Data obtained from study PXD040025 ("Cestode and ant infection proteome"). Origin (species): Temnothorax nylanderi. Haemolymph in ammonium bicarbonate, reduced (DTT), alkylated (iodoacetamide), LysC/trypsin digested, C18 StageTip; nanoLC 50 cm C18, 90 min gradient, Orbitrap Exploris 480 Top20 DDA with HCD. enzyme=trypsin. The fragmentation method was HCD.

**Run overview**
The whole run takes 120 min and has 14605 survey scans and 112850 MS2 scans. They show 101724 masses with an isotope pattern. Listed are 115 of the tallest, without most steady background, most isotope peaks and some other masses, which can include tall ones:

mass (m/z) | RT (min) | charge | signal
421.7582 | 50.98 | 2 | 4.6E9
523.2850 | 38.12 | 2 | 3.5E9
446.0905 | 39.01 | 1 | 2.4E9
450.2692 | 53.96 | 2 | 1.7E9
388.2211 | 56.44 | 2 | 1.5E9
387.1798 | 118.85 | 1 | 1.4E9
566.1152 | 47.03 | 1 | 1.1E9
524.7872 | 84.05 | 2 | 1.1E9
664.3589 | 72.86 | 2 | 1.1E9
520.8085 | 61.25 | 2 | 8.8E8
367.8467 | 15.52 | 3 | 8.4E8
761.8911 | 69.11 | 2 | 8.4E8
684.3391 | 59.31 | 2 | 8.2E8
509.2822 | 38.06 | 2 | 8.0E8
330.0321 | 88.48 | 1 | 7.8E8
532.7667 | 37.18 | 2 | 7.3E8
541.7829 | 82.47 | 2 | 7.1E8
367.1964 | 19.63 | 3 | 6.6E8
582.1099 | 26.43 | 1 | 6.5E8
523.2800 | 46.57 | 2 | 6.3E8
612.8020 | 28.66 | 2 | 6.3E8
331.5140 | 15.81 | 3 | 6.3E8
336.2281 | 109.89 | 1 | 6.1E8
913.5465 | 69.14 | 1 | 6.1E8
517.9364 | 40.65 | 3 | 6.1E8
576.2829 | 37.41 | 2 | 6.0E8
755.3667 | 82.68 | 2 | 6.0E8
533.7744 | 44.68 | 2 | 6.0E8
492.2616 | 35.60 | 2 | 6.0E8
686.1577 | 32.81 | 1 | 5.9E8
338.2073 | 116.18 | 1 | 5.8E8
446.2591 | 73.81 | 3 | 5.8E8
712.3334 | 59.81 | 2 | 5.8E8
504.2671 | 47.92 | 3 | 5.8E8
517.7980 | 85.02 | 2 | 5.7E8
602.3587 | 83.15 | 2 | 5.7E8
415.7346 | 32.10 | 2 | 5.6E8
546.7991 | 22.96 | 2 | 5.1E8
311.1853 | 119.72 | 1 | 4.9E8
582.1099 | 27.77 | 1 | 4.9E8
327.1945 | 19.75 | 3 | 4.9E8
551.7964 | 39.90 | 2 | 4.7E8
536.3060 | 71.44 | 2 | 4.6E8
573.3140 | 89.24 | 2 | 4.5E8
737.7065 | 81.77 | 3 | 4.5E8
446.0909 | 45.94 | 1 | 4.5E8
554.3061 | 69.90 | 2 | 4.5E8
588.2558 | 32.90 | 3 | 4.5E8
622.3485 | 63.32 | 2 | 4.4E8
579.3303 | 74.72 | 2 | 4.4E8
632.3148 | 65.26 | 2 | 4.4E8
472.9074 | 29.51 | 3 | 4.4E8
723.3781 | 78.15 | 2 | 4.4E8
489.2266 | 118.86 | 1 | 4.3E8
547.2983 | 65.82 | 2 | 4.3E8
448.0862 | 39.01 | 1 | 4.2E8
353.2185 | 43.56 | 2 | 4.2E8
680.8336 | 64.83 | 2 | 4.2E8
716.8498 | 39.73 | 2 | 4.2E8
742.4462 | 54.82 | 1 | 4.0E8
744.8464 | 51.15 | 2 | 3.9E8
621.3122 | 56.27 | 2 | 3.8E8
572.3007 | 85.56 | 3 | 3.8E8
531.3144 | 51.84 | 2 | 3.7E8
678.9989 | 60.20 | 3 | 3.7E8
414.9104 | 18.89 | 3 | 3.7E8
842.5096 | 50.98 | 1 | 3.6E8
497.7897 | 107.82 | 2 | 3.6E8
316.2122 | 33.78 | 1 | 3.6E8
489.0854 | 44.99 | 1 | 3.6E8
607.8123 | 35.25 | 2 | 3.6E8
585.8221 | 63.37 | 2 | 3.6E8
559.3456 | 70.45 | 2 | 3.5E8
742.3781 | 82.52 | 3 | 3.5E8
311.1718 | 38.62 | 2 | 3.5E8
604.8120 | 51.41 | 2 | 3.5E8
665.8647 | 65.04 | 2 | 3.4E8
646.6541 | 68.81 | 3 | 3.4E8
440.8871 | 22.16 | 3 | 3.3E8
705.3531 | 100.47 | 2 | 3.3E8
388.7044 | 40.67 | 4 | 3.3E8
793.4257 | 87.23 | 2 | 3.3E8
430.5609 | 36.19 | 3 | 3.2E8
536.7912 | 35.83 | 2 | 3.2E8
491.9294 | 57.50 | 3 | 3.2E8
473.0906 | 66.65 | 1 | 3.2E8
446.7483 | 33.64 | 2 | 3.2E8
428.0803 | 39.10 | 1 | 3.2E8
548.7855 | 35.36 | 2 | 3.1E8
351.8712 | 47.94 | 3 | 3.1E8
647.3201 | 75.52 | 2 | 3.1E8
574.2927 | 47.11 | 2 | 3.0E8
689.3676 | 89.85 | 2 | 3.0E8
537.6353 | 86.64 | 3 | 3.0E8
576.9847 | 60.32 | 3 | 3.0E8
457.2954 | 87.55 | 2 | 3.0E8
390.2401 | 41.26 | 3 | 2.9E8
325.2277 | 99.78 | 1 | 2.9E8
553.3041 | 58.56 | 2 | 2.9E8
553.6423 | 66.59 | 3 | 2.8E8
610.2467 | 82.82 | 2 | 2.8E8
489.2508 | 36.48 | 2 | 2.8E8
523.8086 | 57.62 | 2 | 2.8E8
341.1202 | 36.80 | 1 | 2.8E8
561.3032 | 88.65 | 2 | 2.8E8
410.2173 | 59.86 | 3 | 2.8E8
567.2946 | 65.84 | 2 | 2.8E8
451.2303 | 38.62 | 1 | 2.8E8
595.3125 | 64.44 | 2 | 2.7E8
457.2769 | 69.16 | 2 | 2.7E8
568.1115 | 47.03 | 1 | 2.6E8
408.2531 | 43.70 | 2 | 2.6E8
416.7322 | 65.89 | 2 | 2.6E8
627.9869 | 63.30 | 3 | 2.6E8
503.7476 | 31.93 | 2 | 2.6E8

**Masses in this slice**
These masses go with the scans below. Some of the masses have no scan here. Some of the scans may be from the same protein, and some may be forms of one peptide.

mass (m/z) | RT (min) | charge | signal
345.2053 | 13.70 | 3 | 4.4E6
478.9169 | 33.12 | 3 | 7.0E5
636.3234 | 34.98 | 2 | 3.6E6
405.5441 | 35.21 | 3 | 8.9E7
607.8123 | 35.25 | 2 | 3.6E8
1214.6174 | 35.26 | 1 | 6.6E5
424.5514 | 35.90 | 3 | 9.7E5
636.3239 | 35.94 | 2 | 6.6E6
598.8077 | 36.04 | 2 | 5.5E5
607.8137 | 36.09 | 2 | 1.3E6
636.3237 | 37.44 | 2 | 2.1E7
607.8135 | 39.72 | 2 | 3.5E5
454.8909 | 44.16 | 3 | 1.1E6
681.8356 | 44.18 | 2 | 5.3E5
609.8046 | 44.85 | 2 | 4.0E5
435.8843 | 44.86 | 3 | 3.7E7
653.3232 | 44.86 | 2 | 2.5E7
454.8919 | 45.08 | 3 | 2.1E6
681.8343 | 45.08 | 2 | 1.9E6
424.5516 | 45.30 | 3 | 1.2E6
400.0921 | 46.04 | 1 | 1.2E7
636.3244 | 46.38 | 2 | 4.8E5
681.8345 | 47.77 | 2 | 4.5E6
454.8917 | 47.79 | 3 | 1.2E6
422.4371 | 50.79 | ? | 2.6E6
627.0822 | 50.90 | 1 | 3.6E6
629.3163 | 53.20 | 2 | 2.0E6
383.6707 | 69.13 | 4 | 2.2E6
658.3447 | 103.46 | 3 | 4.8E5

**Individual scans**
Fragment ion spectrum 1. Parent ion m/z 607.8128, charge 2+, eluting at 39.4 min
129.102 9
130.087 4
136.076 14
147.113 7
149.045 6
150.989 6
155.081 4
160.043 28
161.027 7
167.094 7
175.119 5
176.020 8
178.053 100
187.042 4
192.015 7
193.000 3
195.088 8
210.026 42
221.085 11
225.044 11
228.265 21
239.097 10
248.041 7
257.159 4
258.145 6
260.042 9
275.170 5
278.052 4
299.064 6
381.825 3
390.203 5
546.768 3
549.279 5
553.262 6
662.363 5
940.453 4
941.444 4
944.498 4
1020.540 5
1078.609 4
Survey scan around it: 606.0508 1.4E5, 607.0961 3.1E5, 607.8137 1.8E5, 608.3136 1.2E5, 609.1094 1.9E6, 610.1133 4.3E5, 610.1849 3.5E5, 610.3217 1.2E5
Possible peptides:
1. HGPVSAIYDQK | 99%
Marked peaks:
  129.102 y1-H2O
  130.087 y1-NH3
  136.076 immonium Y
  147.113 y1
  167.094 a2
  195.088 b2
  257.159 y2-H2O
  258.145 y2-NH3
  275.170 y2
  390.203 y3
  549.279 b6
  553.262 y4
  662.363 b7
  940.453 b9
  1020.540 y9

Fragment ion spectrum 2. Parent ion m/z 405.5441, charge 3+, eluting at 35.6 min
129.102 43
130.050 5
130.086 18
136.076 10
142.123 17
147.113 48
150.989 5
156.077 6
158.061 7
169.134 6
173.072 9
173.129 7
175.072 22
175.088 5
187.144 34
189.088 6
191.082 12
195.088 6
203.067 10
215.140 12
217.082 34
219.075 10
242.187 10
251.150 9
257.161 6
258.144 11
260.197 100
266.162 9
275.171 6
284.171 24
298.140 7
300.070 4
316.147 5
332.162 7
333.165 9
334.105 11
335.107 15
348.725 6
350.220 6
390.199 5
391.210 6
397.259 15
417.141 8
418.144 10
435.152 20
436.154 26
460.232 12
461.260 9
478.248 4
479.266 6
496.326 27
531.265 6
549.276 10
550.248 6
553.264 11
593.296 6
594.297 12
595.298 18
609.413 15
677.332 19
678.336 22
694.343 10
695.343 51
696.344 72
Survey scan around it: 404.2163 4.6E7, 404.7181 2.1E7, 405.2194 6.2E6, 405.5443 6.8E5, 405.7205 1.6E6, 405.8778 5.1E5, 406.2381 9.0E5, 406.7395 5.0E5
The same neutral mass as scan 1, at another charge, but 4 min earlier. Shared peaks include that scan's b2, b6, y1, y2, y3 and y4.
Possible peptides:
1. HGPVSAIYDQK | 99%
Marked peaks:
  129.102 y1-H2O
  130.086 y1-NH3
  136.076 immonium Y
  147.113 y1
  195.088 b2
  257.161 y2-H2O
  258.144 y2-NH3
  275.171 y2
  390.199 y3
  391.210 b4
  460.232 b5-H2O
  478.248 b5
  531.265 b6-H2O
  549.276 b6
  553.264 y4

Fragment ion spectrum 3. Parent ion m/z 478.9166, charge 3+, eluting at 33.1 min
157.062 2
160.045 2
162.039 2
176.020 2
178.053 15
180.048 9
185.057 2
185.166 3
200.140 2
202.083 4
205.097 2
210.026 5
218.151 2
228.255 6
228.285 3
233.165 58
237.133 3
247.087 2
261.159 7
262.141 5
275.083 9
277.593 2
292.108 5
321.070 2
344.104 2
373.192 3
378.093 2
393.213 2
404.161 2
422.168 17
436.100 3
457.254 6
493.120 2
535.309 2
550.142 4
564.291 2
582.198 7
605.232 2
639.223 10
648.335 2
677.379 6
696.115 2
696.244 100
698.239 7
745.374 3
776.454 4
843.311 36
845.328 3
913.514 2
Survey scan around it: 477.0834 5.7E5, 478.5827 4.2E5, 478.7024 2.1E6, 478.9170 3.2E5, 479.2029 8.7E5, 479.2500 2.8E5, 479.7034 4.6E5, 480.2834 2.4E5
Possible peptides:
1. SNYGVHVLC(+57.02)TRK via the M+1 peak | 90%
Marked peaks:
  185.057 b2-NH3
  202.083 b2
  404.161 b4-H2O
  422.168 b4
  457.254 y7^2
  535.309 y9^2
  564.291 y4
  677.379 y5
  776.454 y6
  913.514 y7

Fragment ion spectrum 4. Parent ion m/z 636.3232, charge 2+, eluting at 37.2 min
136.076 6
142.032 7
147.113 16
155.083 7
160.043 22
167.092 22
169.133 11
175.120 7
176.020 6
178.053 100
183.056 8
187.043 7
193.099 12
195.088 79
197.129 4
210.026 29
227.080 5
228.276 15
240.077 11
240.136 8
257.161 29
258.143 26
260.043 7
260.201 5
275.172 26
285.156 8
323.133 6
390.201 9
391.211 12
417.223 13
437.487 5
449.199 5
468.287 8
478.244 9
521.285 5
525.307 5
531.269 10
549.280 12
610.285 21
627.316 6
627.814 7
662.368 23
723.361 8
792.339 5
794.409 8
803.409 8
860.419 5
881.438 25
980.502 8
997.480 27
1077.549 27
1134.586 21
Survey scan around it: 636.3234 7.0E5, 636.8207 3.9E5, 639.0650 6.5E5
Relative to scan 1, this peptide measures about 57.02 Da heavier. The peaks in common include that scan's b2, b6, b7, y1 and y2. Moved by the same mass: scan 1's b9 to 997.480, y4 to 610.285, y9 to 1077.549.
Possible peptides:
1. HGPVSAIYD(+57.02)QK | 60%
Marked peaks:
  136.076 immonium Y
  147.113 y1
  155.083 internal GP
  167.092 a2
  169.133 internal PV-CO
  195.088 b2
  197.129 internal PV
  257.161 y2-H2O
  258.143 y2-NH3
  275.172 y2
  391.211 b4
  478.244 b5
  521.285 a6
  531.269 b6-H2O
  549.280 b6
  610.285 y4
  627.316 precursor-H2O^2
  627.814 precursor-NH3^2
  662.368 b7
  723.361 y5
  794.409 y6
  881.438 y7
  980.502 y8
  997.480 b9
  1077.549 y9
  1134.586 y10

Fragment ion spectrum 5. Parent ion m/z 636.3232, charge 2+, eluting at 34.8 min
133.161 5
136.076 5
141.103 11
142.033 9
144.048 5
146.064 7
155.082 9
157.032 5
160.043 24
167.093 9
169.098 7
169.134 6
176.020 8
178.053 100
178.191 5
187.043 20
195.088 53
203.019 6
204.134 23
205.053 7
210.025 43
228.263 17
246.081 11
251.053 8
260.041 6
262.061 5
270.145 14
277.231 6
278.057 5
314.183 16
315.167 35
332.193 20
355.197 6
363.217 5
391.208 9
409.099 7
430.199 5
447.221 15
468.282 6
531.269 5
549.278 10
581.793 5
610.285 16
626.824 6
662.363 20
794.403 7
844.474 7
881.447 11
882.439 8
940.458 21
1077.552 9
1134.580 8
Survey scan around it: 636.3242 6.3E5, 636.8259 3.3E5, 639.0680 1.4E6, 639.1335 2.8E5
Possible peptides: none found

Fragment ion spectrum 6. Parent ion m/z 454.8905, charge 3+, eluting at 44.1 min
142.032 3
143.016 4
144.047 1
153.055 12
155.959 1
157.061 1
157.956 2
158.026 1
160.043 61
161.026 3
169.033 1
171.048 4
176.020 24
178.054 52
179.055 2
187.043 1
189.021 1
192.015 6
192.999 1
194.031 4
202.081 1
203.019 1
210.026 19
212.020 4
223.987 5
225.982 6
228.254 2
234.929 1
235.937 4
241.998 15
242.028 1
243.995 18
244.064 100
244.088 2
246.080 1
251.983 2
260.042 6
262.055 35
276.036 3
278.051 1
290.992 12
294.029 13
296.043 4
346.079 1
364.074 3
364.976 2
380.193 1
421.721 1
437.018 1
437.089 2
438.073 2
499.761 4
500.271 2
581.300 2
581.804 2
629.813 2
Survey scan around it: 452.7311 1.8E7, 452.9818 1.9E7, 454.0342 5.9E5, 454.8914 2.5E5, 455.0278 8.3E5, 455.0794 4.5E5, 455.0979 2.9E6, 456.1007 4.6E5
Possible peptides: no reliable match

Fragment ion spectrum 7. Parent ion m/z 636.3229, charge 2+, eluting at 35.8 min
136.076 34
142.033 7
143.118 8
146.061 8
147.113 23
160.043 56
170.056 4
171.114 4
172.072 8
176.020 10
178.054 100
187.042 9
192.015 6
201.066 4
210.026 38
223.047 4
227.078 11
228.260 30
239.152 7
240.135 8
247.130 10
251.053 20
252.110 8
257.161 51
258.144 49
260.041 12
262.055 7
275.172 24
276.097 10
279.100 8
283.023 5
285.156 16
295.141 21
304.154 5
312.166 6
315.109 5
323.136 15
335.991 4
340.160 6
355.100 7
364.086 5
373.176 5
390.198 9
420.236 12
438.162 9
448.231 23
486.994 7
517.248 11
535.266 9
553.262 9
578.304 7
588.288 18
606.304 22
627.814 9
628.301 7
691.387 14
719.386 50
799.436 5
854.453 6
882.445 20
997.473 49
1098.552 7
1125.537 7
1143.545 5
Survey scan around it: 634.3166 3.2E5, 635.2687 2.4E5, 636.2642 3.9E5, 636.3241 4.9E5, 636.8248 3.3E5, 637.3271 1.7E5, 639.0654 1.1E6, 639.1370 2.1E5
Possible peptides:
1. H(+57.02)GPVSAIYDQK | 40%
2. (+57.02)-HGPVSAIYDQK | 30%
Marked peaks, assuming the first:
  136.076 immonium Y
  147.113 y1
  252.110 b2
  257.161 y2-H2O
  258.144 y2-NH3
  275.172 y2
  373.176 y3-NH3
  390.198 y3
  420.236 a4
  448.231 b4
  517.248 b5-H2O
  535.266 b5
  553.262 y4
  578.304 a6
  588.288 b6-H2O
  606.304 b6
  627.814 precursor-NH3^2
  691.387 a7
  719.386 b7
  854.453 a8
  882.445 b8
  997.473 b9
  1125.537 b10

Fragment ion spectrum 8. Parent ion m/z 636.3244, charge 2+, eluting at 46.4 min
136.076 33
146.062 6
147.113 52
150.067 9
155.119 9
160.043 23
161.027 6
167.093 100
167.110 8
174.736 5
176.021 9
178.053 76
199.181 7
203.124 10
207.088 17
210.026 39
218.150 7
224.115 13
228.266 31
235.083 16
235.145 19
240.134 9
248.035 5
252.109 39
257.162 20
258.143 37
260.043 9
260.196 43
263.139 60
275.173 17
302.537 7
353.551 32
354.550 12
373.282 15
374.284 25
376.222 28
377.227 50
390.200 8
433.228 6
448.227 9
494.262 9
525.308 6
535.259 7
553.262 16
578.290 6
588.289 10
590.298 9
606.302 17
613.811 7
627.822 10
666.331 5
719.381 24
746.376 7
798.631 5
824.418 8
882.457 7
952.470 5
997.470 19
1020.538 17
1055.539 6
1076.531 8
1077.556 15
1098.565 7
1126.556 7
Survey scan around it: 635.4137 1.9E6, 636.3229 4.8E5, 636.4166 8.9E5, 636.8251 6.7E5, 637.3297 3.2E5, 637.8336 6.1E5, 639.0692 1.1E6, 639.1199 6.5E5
Compared with scan 1, the neutral mass is about 57.02 Da heavier. Recurring here: scan 1's y1, y2, y3, y4 and y9. Moved by the same mass: that scan's b2 to 252.109, b6 to 606.302, b7 to 719.381, b9 to 997.470.
Possible peptides:
1. H(+57.02)GPVSAIYDQK | 70%
2. (+57.02)-HGPVSAIYDQK | 20%
Marked peaks, assuming the first:
  136.076 immonium Y
  147.113 y1
  167.093 a1
  224.115 a2
  252.109 b2
  257.162 y2-H2O
  258.143 y2-NH3
  275.173 y2
  390.200 y3
  448.227 b4
  535.259 b5
  553.262 y4
  588.289 b6-H2O
  606.302 b6
  627.822 precursor-NH3^2
  719.381 b7
  824.418 y7
  882.457 b8
  997.470 b9
  1020.538 y9
  1077.556 y10

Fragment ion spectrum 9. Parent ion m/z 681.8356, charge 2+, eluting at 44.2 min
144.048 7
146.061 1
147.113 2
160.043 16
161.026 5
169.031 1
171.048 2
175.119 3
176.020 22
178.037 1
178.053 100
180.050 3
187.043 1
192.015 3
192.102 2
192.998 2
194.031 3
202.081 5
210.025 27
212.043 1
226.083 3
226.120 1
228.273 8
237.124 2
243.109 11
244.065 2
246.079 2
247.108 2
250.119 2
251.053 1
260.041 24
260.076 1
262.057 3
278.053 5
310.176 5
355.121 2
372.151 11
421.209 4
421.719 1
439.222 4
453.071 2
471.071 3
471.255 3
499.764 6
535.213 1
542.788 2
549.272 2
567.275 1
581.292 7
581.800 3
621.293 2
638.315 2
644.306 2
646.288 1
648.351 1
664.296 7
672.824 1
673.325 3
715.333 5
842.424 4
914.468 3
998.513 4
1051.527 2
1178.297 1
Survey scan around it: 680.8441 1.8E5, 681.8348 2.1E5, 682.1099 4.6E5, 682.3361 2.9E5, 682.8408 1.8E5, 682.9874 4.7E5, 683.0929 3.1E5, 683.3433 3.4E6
Possible peptides:
1. SNYGVH(+57.02)VLC(+57.02)TR | 40%
Marked peaks:
  175.119 y1
  202.081 b2
  421.719 y6^2
  471.255 y7^2
  499.764 y8^2
  549.272 y4
  581.292 y9^2
  638.315 y10^2
  648.351 y5
  672.824 precursor-H2O^2
  673.325 precursor-NH3^2
  842.424 y6
  998.513 y8

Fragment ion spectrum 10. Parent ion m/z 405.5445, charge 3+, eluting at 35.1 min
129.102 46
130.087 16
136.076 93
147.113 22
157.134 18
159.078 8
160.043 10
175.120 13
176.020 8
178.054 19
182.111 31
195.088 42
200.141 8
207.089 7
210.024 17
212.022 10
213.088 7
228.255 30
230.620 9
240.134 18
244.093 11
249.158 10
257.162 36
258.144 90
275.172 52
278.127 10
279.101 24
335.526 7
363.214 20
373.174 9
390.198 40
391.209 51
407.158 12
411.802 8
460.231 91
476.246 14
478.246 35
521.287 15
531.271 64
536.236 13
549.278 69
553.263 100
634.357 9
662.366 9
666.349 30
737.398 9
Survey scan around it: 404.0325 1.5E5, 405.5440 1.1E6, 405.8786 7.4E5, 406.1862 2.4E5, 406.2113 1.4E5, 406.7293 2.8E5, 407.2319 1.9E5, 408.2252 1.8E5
Same neutral mass as scan 1, in a different charge state, but 4 min earlier. Shared peaks include scan 1's b2, b6, b7, y1, y2, y3 and y4.
Possible peptides:
1. HGPVSAIYDQK | 99%
Marked peaks:
  129.102 y1-H2O
  130.087 y1-NH3
  136.076 immonium Y
  147.113 y1
  159.078 internal SA
  195.088 b2
  230.620 b5-H2O^2
  244.093 internal DQ
  257.162 y2-H2O
  258.144 y2-NH3
  275.172 y2
  279.101 internal YD
  363.214 a4
  373.174 y3-NH3
  390.198 y3
  391.209 b4
  407.158 internal YDQ
  460.231 b5-H2O
  478.246 b5
  521.287 a6
  531.271 b6-H2O
  536.236 y4-NH3
  549.278 b6
  553.263 y4
  662.366 b7
  666.349 y5

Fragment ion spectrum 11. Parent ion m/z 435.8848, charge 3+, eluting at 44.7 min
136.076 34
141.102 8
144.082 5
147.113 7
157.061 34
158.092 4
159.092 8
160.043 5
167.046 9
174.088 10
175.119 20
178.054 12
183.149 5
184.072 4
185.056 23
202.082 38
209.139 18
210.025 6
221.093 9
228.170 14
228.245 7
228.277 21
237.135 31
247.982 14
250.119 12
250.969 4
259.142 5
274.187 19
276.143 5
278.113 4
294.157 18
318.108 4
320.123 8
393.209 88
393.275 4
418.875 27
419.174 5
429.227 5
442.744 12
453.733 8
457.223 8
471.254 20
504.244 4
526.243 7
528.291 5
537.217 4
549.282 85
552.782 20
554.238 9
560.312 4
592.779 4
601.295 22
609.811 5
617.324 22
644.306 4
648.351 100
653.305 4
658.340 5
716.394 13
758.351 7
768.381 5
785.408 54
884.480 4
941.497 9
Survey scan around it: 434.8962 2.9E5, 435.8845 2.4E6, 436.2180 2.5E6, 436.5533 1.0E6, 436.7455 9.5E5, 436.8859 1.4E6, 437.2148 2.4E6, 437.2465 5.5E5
Possible peptides:
1. SNYGVHVLC(+57.02)TR | 99%
Marked peaks:
  136.076 immonium Y
  158.092 y1-NH3
  174.088 a2
  175.119 y1
  184.072 b2-H2O
  185.056 b2-NH3
  202.082 b2
  209.139 internal VH-CO
  221.093 internal YG
  237.135 internal VH
  250.119 internal NY-CO
  259.142 y2-NH3
  278.113 internal NY
  294.157 internal GVH
  393.209 y6^2
  419.174 y3-NH3
  442.744 y7^2
  457.223 internal YGVH
  471.254 y8^2
  549.282 y4
  552.782 y9^2
  601.295 y10-NH3^2
  609.811 y10^2
  648.351 y5
  768.381 y6-NH3
  785.408 y6
  884.480 y7
  941.497 y8

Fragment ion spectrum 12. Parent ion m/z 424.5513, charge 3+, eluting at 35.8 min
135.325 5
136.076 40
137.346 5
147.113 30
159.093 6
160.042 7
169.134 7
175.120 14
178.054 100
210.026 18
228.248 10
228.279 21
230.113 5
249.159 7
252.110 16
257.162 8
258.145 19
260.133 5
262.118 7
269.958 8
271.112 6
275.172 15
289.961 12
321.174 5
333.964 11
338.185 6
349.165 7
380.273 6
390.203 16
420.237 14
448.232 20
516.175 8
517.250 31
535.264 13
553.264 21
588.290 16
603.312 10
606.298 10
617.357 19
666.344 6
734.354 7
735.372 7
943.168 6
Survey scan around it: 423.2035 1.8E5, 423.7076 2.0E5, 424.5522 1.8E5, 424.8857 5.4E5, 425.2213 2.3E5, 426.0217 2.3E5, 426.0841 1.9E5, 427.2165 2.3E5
Possible peptides:
1. H(+57.02)GPVSAIYDQK | 45%
2. (+57.02)-HGPVSAIYDQK | 30%
Marked peaks, assuming the first:
  136.076 immonium Y
  147.113 y1
  252.110 b2
  257.162 y2-H2O
  258.145 y2-NH3
  275.172 y2
  349.165 b3
  390.203 y3
  420.237 a4
  448.232 b4
  517.250 b5-H2O
  535.264 b5
  553.264 y4
  588.290 b6-H2O
  606.298 b6
  666.344 y5

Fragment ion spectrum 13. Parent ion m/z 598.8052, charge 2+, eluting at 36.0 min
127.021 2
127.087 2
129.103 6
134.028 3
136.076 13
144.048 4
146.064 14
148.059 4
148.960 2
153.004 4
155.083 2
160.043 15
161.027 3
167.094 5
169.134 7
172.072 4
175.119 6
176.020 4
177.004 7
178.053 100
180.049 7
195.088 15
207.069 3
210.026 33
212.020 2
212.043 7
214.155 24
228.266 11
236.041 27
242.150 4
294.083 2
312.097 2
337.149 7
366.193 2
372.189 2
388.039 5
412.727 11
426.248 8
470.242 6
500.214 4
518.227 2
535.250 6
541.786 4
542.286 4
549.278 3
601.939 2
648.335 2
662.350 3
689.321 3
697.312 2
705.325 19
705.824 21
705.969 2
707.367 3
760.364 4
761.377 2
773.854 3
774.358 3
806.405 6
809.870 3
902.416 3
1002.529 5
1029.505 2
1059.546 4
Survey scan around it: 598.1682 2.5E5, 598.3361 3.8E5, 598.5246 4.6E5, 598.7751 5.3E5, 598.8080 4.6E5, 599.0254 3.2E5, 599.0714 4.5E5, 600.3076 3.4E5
Possible peptides:
1. HGPVSAIYD(-18.01)QK | 25%
Marked peaks:
  129.103 y1-H2O
  136.076 immonium Y
  167.094 a2
  195.088 b2
  372.189 y3
  518.227 y4-NH3
  535.250 y4
  549.278 b6
  648.335 y5
  806.405 y7
  1002.529 y9
  1059.546 y10

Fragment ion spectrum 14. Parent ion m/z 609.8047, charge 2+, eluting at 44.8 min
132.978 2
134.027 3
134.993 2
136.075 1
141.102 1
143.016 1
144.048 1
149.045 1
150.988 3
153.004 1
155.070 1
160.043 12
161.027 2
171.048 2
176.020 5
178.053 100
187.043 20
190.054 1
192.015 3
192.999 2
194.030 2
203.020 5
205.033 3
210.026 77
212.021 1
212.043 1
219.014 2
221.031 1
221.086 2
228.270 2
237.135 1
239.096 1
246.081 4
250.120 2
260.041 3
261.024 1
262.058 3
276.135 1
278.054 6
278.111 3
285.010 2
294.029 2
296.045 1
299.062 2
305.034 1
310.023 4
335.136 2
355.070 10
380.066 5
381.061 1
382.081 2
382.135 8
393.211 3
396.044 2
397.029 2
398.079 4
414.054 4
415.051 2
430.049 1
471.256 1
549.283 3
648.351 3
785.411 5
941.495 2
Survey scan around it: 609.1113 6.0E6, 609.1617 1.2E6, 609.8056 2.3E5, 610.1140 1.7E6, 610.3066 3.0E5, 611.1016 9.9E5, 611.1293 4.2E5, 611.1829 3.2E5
Compared with scan 11, this peptide measures about 87.04 Da lighter. The two peak together, so the shorter may have broken off the longer in the ion source. The peaks in common include scan 11's y4, y5, y6, y6^2, y8 and y8^2.
Possible peptides:
1. NYGVHVLC(+57.02)TR | 50%
Marked peaks:
  136.075 immonium Y
  250.120 a2
  278.111 b2
  335.136 b3
  393.211 y6^2
  471.256 y8^2
  549.283 y4
  648.351 y5
  785.411 y6
  941.495 y8

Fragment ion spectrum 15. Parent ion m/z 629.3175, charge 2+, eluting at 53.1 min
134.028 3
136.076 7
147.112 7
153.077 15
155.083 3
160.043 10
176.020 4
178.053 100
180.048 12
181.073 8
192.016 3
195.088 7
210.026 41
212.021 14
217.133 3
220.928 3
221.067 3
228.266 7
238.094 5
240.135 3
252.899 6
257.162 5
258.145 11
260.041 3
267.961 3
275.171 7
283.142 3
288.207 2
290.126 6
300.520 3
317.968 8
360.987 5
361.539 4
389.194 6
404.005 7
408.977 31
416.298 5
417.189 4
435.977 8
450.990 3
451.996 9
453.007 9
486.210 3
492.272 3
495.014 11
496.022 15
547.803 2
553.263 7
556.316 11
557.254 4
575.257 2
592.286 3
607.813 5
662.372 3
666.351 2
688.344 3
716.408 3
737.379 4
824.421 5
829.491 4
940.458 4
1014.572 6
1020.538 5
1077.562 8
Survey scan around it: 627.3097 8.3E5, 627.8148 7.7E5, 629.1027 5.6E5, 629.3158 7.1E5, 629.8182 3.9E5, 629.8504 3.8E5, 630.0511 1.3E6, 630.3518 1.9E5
Compared with scan 10, the neutral mass is about 43.01 Da heavier. Shared peaks include scan 10's y1, y2, y4 and y5. Moved by the same mass: scan 10's b2 to 238.094, b6 to 592.286.
Possible peptides:
1. (+43.01)-HGPVSAIYDQK | 90%
Marked peaks:
  136.076 immonium Y
  147.112 y1
  153.077 a1
  181.073 b1
  238.094 b2
  257.162 y2-H2O
  258.145 y2-NH3
  275.171 y2
  553.263 y4
  592.286 b6
  666.351 y5
  737.379 y6
  824.421 y7
  1020.538 y9
  1077.562 y10

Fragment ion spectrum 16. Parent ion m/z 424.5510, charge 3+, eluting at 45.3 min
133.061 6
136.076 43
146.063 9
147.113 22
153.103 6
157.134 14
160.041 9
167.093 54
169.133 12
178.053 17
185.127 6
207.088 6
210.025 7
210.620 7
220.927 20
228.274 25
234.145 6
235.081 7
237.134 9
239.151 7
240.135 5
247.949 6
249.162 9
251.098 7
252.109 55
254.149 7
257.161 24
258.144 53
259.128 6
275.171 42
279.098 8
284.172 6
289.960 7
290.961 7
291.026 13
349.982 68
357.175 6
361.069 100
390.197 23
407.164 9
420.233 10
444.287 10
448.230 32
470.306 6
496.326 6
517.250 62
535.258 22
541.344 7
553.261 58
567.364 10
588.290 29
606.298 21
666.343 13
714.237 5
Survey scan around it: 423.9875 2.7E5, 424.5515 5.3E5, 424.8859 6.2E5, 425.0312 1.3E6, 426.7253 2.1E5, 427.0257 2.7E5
Compared with scan 10, the neutral mass is about 57.02 Da heavier. Shared peaks include scan 10's y1, y2, y3, y4 and y5. Shifted by that mass: that scan's b2 to 252.109, b4 to 448.230, b5 to 535.258, b6 to 606.298.
Possible peptides:
1. H(+57.02)GPVSAIYDQK | 55%
2. (+57.02)-HGPVSAIYDQK | 20%
Marked peaks, assuming the first:
  136.076 immonium Y
  147.113 y1
  157.134 internal AI-CO
  167.093 a1
  185.127 internal AI
  252.109 b2
  254.149 internal GPV
  257.161 y2-H2O
  258.144 y2-NH3
  259.128 b5-H2O^2
  275.171 y2
  279.098 internal YD
  390.197 y3
  420.233 a4
  448.230 b4
  517.250 b5-H2O
  535.258 b5
  553.261 y4
  588.290 b6-H2O
  606.298 b6
  666.343 y5

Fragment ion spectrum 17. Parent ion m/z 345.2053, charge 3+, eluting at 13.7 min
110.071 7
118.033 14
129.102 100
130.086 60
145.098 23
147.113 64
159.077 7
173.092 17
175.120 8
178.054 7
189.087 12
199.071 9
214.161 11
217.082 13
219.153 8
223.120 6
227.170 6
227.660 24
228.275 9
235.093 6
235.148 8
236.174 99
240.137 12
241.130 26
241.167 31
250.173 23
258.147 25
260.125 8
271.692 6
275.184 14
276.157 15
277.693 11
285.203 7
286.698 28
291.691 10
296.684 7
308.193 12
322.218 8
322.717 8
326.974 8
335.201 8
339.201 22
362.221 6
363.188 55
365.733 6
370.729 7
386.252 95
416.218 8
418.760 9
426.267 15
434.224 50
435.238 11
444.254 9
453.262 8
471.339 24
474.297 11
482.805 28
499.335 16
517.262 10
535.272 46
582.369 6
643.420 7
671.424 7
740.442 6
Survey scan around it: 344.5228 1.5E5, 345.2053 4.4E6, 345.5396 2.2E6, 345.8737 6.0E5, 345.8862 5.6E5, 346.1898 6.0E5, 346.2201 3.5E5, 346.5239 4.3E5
Possible peptides:
1. TRKITASQ(+0.98)K | 99%
Marked peaks:
  129.102 y1-H2O
  130.086 y1-NH3
  147.113 y1
  159.077 internal AS
  173.092 y3-H2O^2
  189.087 internal SQ(+0.98)-CO
  199.071 internal SQ(+0.98)-H2O
  217.082 internal SQ(+0.98)
  241.130 b2-NH3
  241.167 b4-H2O^2
  250.173 b4^2
  258.147 y2-H2O
  260.125 internal TAS
  276.157 y2
  285.203 internal RK
  291.691 b5-H2O^2
  339.201 precursor-H2O^3
  363.188 y3
  370.729 b7-H2O^2
  386.252 b3
  416.218 y4-H2O
  434.224 y4
  435.238 b8-H2O^2
  444.254 b8^2
  471.339 a4
  499.335 b4
  517.262 y5-H2O
  535.272 y5
  582.369 b5-H2O
  671.424 b6
  740.442 b7-H2O

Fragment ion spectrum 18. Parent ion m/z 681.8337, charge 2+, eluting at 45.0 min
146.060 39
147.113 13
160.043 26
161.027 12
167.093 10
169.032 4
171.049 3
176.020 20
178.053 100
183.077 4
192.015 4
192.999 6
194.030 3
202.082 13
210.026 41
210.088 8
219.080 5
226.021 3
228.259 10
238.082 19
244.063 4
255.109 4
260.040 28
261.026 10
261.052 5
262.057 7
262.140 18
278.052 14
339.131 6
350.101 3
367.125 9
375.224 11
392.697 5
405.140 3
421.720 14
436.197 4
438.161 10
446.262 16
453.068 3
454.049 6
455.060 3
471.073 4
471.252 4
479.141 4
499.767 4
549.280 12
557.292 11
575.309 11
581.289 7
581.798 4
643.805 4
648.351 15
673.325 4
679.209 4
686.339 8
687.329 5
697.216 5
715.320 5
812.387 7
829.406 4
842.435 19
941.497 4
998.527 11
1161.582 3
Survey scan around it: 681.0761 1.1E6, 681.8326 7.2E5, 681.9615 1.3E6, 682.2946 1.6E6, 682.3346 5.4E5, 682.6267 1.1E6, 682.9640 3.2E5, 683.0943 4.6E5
Compared with scan 11, the neutral mass is about 57.02 Da heavier. Shared peaks include scan 11's b2, y4 and y5. Moved by the same mass, divided by the ion's charge: scan 11's y6 to 842.435, y6^2 to 421.720, y7 to 941.497, y7^2 to 471.252, y8 to 998.527.
Possible peptides:
1. SNYGVH(+57.02)VLC(+57.02)TR | 90%
Marked peaks:
  202.082 b2
  405.140 b4-NH3
  421.720 y6^2
  436.197 y3
  471.252 y7^2
  499.767 y8^2
  549.280 y4
  581.289 y9^2
  648.351 y5
  673.325 precursor-NH3^2
  715.320 b6
  842.435 y6
  941.497 y7
  998.527 y8
  1161.582 y9

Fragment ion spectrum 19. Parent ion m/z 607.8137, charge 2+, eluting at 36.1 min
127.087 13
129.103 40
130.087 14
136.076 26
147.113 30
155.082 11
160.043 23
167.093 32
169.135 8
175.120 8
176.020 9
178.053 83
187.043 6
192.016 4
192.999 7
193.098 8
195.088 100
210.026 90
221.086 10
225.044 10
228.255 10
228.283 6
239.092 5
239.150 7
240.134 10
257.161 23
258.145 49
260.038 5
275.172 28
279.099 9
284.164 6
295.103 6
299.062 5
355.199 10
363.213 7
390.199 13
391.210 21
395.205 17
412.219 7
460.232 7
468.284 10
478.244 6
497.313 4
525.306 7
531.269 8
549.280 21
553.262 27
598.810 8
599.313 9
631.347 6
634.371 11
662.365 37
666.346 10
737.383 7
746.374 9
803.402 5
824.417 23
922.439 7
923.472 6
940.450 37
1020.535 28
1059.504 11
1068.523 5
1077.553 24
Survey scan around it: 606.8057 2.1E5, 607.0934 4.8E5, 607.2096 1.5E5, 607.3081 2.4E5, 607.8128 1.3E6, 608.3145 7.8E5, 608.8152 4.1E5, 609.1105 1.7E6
Same neutral mass as scan 10, in a different charge state. Shared peaks include scan 10's b5, b6, b7, y1, y2, y3, y4 and y5.
Possible peptides:
1. HGPVSAIYDQK | 99%
Marked peaks:
  127.087 internal GP-CO
  129.103 y1-H2O
  130.087 y1-NH3
  136.076 immonium Y
  147.113 y1
  155.082 internal GP
  167.093 a2
  195.088 b2
  257.161 y2-H2O
  258.145 y2-NH3
  275.172 y2
  279.099 internal YD
  284.164 internal PVS
  355.199 internal PVSA
  363.213 a4
  390.199 y3
  391.210 b4
  460.232 b5-H2O
  468.284 internal PVSAI
  478.244 b5
  531.269 b6-H2O
  549.280 b6
  553.262 y4
  598.810 precursor-H2O^2
  599.313 precursor-H2O^2 iso1
  631.347 internal PVSAIY
  634.371 a7
  662.365 b7
  666.346 y5
  737.383 y6
  824.417 y7
  922.439 b9-H2O
  940.450 b9
  1020.535 y9
  1068.523 b10
  1077.553 y10

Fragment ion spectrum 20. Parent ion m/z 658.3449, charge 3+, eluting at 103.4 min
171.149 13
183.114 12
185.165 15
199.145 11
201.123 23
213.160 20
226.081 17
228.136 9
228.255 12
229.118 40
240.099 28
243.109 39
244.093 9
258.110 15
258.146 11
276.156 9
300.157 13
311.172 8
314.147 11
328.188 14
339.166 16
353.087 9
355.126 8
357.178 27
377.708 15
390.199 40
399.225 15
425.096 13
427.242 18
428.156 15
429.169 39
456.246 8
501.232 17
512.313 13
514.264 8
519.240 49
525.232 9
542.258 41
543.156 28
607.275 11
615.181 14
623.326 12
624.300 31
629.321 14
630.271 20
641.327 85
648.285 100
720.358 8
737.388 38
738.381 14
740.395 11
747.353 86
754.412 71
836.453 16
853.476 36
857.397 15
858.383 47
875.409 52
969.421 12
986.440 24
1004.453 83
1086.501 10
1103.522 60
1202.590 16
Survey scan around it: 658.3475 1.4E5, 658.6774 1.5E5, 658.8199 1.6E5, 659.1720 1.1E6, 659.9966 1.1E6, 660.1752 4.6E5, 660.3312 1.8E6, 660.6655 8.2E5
Possible peptides:
1. NQADIVLVIEQVEENEK via the M+3 peak | 99%
Marked peaks:
  185.165 internal IV-CO
  201.123 internal DI-CO
  213.160 internal IV
  226.081 b2-NH3
  228.136 internal QV
  229.118 internal DI
  240.099 internal EQ-H2O
  243.109 b2
  244.093 internal EN
  258.110 internal EQ
  258.146 y2-H2O
  276.156 y2
  300.157 internal ADI
  314.147 b3
  328.188 internal DIV
  339.166 internal EQV-H2O
  357.178 internal EQV
  390.199 y3
  399.225 internal ADIV
  429.169 b4
  501.232 y4-H2O
  514.264 a5
  519.240 y4
  525.232 b5-NH3
  542.258 b5
  624.300 b6-NH3
  630.271 y5-H2O
  641.327 b6
  648.285 y5
  737.388 b7-NH3
  747.353 y6
  754.412 b7
  836.453 b8-NH3
  853.476 b8
  857.397 y7-H2O
  858.383 y7-NH3
  875.409 y7
  986.440 y8-H2O
  1004.453 y8

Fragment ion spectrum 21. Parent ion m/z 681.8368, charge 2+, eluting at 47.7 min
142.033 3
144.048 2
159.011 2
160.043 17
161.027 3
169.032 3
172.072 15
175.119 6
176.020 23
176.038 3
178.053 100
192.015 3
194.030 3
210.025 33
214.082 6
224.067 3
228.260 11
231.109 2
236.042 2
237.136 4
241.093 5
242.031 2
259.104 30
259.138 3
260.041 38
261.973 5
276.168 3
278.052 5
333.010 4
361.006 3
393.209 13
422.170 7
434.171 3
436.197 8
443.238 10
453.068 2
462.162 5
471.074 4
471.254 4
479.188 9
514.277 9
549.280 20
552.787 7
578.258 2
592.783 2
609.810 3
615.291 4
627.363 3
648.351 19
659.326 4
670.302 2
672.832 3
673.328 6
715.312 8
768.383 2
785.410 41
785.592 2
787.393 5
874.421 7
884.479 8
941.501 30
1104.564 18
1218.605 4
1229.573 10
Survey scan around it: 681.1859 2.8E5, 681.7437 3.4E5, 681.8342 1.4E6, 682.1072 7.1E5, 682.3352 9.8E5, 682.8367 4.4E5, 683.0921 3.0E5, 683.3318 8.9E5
Same precursor as scan 18, but 3 min later. A modification may sit on another residue here, which would move the fragments between the two sites. Shared peaks include that scan's b6, y3, y4 and y5.
Possible peptides:
1. (+57.02)-SNYGVHVLC(+57.02)TR | 85%
Marked peaks:
  175.119 y1
  231.109 a2
  237.136 internal VH
  241.093 b2-H2O
  259.104 b2
  259.138 y2-NH3
  276.168 y2
  393.209 y6^2
  422.170 b3
  436.197 y3
  462.162 b4-NH3
  471.254 y8^2
  479.188 b4
  549.280 y4
  552.787 y9^2
  578.258 b5
  609.810 y10^2
  648.351 y5
  672.832 precursor-H2O^2
  715.312 b6
  768.383 y6-NH3
  785.410 y6
  884.479 y7
  941.501 y8
  1104.564 y9
  1218.605 y10

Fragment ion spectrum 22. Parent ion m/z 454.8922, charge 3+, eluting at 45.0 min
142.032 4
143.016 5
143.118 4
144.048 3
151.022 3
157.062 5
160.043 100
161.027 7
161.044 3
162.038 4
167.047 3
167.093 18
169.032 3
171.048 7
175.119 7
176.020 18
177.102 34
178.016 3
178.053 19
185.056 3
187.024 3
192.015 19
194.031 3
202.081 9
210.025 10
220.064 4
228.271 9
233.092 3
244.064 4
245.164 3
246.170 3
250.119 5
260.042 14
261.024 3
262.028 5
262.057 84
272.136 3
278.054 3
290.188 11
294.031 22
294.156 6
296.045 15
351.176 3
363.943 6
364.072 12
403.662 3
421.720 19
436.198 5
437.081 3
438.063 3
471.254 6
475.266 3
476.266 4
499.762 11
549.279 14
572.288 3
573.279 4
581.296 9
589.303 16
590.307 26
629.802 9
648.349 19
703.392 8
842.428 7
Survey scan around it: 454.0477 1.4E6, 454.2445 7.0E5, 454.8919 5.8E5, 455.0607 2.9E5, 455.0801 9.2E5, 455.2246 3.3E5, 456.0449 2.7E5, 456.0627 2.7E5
The same neutral mass as scan 18, at another charge and at about the same time. Recurring here: that scan's y3, y4, y5, y6, y6^2, y7^2, y8^2 and y9^2.
Possible peptides:
1. SNYGVH(+57.02)VLC(+57.02)TR | 90%
Marked peaks:
  175.119 y1
  185.056 b2-NH3
  202.081 b2
  421.720 y6^2
  436.198 y3
  471.254 y7^2
  499.762 y8^2
  549.279 y4
  572.288 y9-H2O^2
  581.296 y9^2
  629.802 y10-NH3^2
  648.349 y5
  842.428 y6

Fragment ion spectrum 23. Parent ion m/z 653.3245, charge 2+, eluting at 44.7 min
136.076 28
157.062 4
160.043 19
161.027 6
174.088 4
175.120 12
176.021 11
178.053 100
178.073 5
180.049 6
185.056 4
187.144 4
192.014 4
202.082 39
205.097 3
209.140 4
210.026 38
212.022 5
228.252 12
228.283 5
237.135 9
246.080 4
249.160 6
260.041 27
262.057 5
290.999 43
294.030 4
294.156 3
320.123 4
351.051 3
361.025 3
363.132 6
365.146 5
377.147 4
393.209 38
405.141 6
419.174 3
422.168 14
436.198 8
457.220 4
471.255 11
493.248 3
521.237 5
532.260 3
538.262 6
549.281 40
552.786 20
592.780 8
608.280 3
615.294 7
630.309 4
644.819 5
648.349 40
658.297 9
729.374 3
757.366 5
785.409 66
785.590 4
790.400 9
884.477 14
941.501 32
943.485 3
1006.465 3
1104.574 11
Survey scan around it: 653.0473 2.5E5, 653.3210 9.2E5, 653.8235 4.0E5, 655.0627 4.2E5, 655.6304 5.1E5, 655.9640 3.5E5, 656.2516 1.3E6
The same neutral mass as scan 11, in a different charge state and at about the same time. The peaks in common include scan 11's y4, y5, y6, y6^2, y7, y8, y8^2 and y9^2.
Possible peptides:
1. SNYGVHVLC(+57.02)TR | 99%
Marked peaks:
  136.076 immonium Y
  174.088 a2
  175.120 y1
  185.056 b2-NH3
  202.082 b2
  209.140 internal VH-CO
  237.135 internal VH
  294.156 internal GVH
  365.146 b3
  393.209 y6^2
  405.141 b4-NH3
  419.174 y3-NH3
  422.168 b4
  436.198 y3
  457.220 internal YGVH
  471.255 y8^2
  521.237 b5
  532.260 y4-NH3
  549.281 y4
  552.786 y9^2
  648.349 y5
  658.297 b6
  729.374 a7
  757.366 b7
  785.409 y6
  884.477 y7
  941.501 y8
  1104.574 y9

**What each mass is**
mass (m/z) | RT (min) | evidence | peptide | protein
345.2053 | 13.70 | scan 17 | TRKITASQ(+0.98)K | a variant or close relative of Apolipophorins (A0A4S2KSG0)
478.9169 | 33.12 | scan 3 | SNYGVHVLC(+57.02)TRK via the M+1 peak | a variant or close relative of Apolipophorins (A0A4S2KSG0)
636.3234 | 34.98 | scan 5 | unknown | -
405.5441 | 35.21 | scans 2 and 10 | HGPVSAIYDQK | a variant or close relative of Apolipophorins (A0A4S2KSG0)
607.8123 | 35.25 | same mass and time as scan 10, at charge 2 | HGPVSAIYDQK | a variant or close relative of Apolipophorins (A0A4S2KSG0)
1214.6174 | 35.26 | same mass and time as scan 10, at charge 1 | HGPVSAIYDQK | a variant or close relative of Apolipophorins (A0A4S2KSG0)
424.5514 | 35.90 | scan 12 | H(+57.02)GPVSAIYDQK (only a guess) | a variant or close relative of Apolipophorins (A0A4S2KSG0), if the peptide is right
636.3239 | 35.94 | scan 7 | H(+57.02)GPVSAIYDQK (only a guess) | a variant or close relative of Apolipophorins (A0A4S2KSG0), if the peptide is right
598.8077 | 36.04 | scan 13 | HGPVSAIYD(-18.01)QK (only a guess) | a variant or close relative of Apolipophorins (A0A4S2KSG0), if the peptide is right
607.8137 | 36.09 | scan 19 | HGPVSAIYDQK | a variant or close relative of Apolipophorins (A0A4S2KSG0)
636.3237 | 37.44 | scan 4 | HGPVSAIYD(+57.02)QK (uncertain) | a variant or close relative of Apolipophorins (A0A4S2KSG0), if the peptide is right
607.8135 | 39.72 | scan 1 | HGPVSAIYDQK | a variant or close relative of Apolipophorins (A0A4S2KSG0)
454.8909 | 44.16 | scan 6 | unknown | -
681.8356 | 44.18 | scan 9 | SNYGVH(+57.02)VLC(+57.02)TR (only a guess) | a variant or close relative of Apolipophorins (A0A4S2KSG0), if the peptide is right
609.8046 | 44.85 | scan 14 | NYGVHVLC(+57.02)TR (uncertain) | a variant or close relative of Apolipophorins (A0A4S2KSG0), if the peptide is right
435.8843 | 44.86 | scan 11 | SNYGVHVLC(+57.02)TR | a variant or close relative of Apolipophorins (A0A4S2KSG0)
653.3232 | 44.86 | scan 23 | SNYGVHVLC(+57.02)TR | a variant or close relative of Apolipophorins (A0A4S2KSG0)
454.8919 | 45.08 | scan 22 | SNYGVH(+57.02)VLC(+57.02)TR | a variant or close relative of Apolipophorins (A0A4S2KSG0)
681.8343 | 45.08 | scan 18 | SNYGVH(+57.02)VLC(+57.02)TR | a variant or close relative of Apolipophorins (A0A4S2KSG0)
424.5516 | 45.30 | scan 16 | H(+57.02)GPVSAIYDQK (uncertain) | a variant or close relative of Apolipophorins (A0A4S2KSG0), if the peptide is right
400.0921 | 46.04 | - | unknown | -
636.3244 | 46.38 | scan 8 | H(+57.02)GPVSAIYDQK (site uncertain) | a variant or close relative of Apolipophorins (A0A4S2KSG0)
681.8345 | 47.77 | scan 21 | (+57.02)-SNYGVHVLC(+57.02)TR | a variant or close relative of Apolipophorins (A0A4S2KSG0)
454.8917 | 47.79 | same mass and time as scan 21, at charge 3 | (+57.02)-SNYGVHVLC(+57.02)TR | a variant or close relative of Apolipophorins (A0A4S2KSG0)
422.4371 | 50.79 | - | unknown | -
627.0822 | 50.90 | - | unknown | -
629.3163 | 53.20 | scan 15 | (+43.01)-HGPVSAIYDQK | a variant or close relative of Apolipophorins (A0A4S2KSG0)
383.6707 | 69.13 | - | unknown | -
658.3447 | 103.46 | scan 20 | NQADIVLVIEQVEENEK via the M+3 peak | a variant or close relative of Apolipophorins (A0A4S2KSG0)

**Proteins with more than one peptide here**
- Scans 1, 2, 3, 8, 10, 11, 15, 17, 18, 19, 20, 21, 22 and 23: 5 peptides of Apolipophorins (DBV15_00558, A0A4S2KSG0, Temnothorax longispinosus) or of its close relatives. Scans 4, 7, 9, 12, 13, 14 and 16 may belong here too.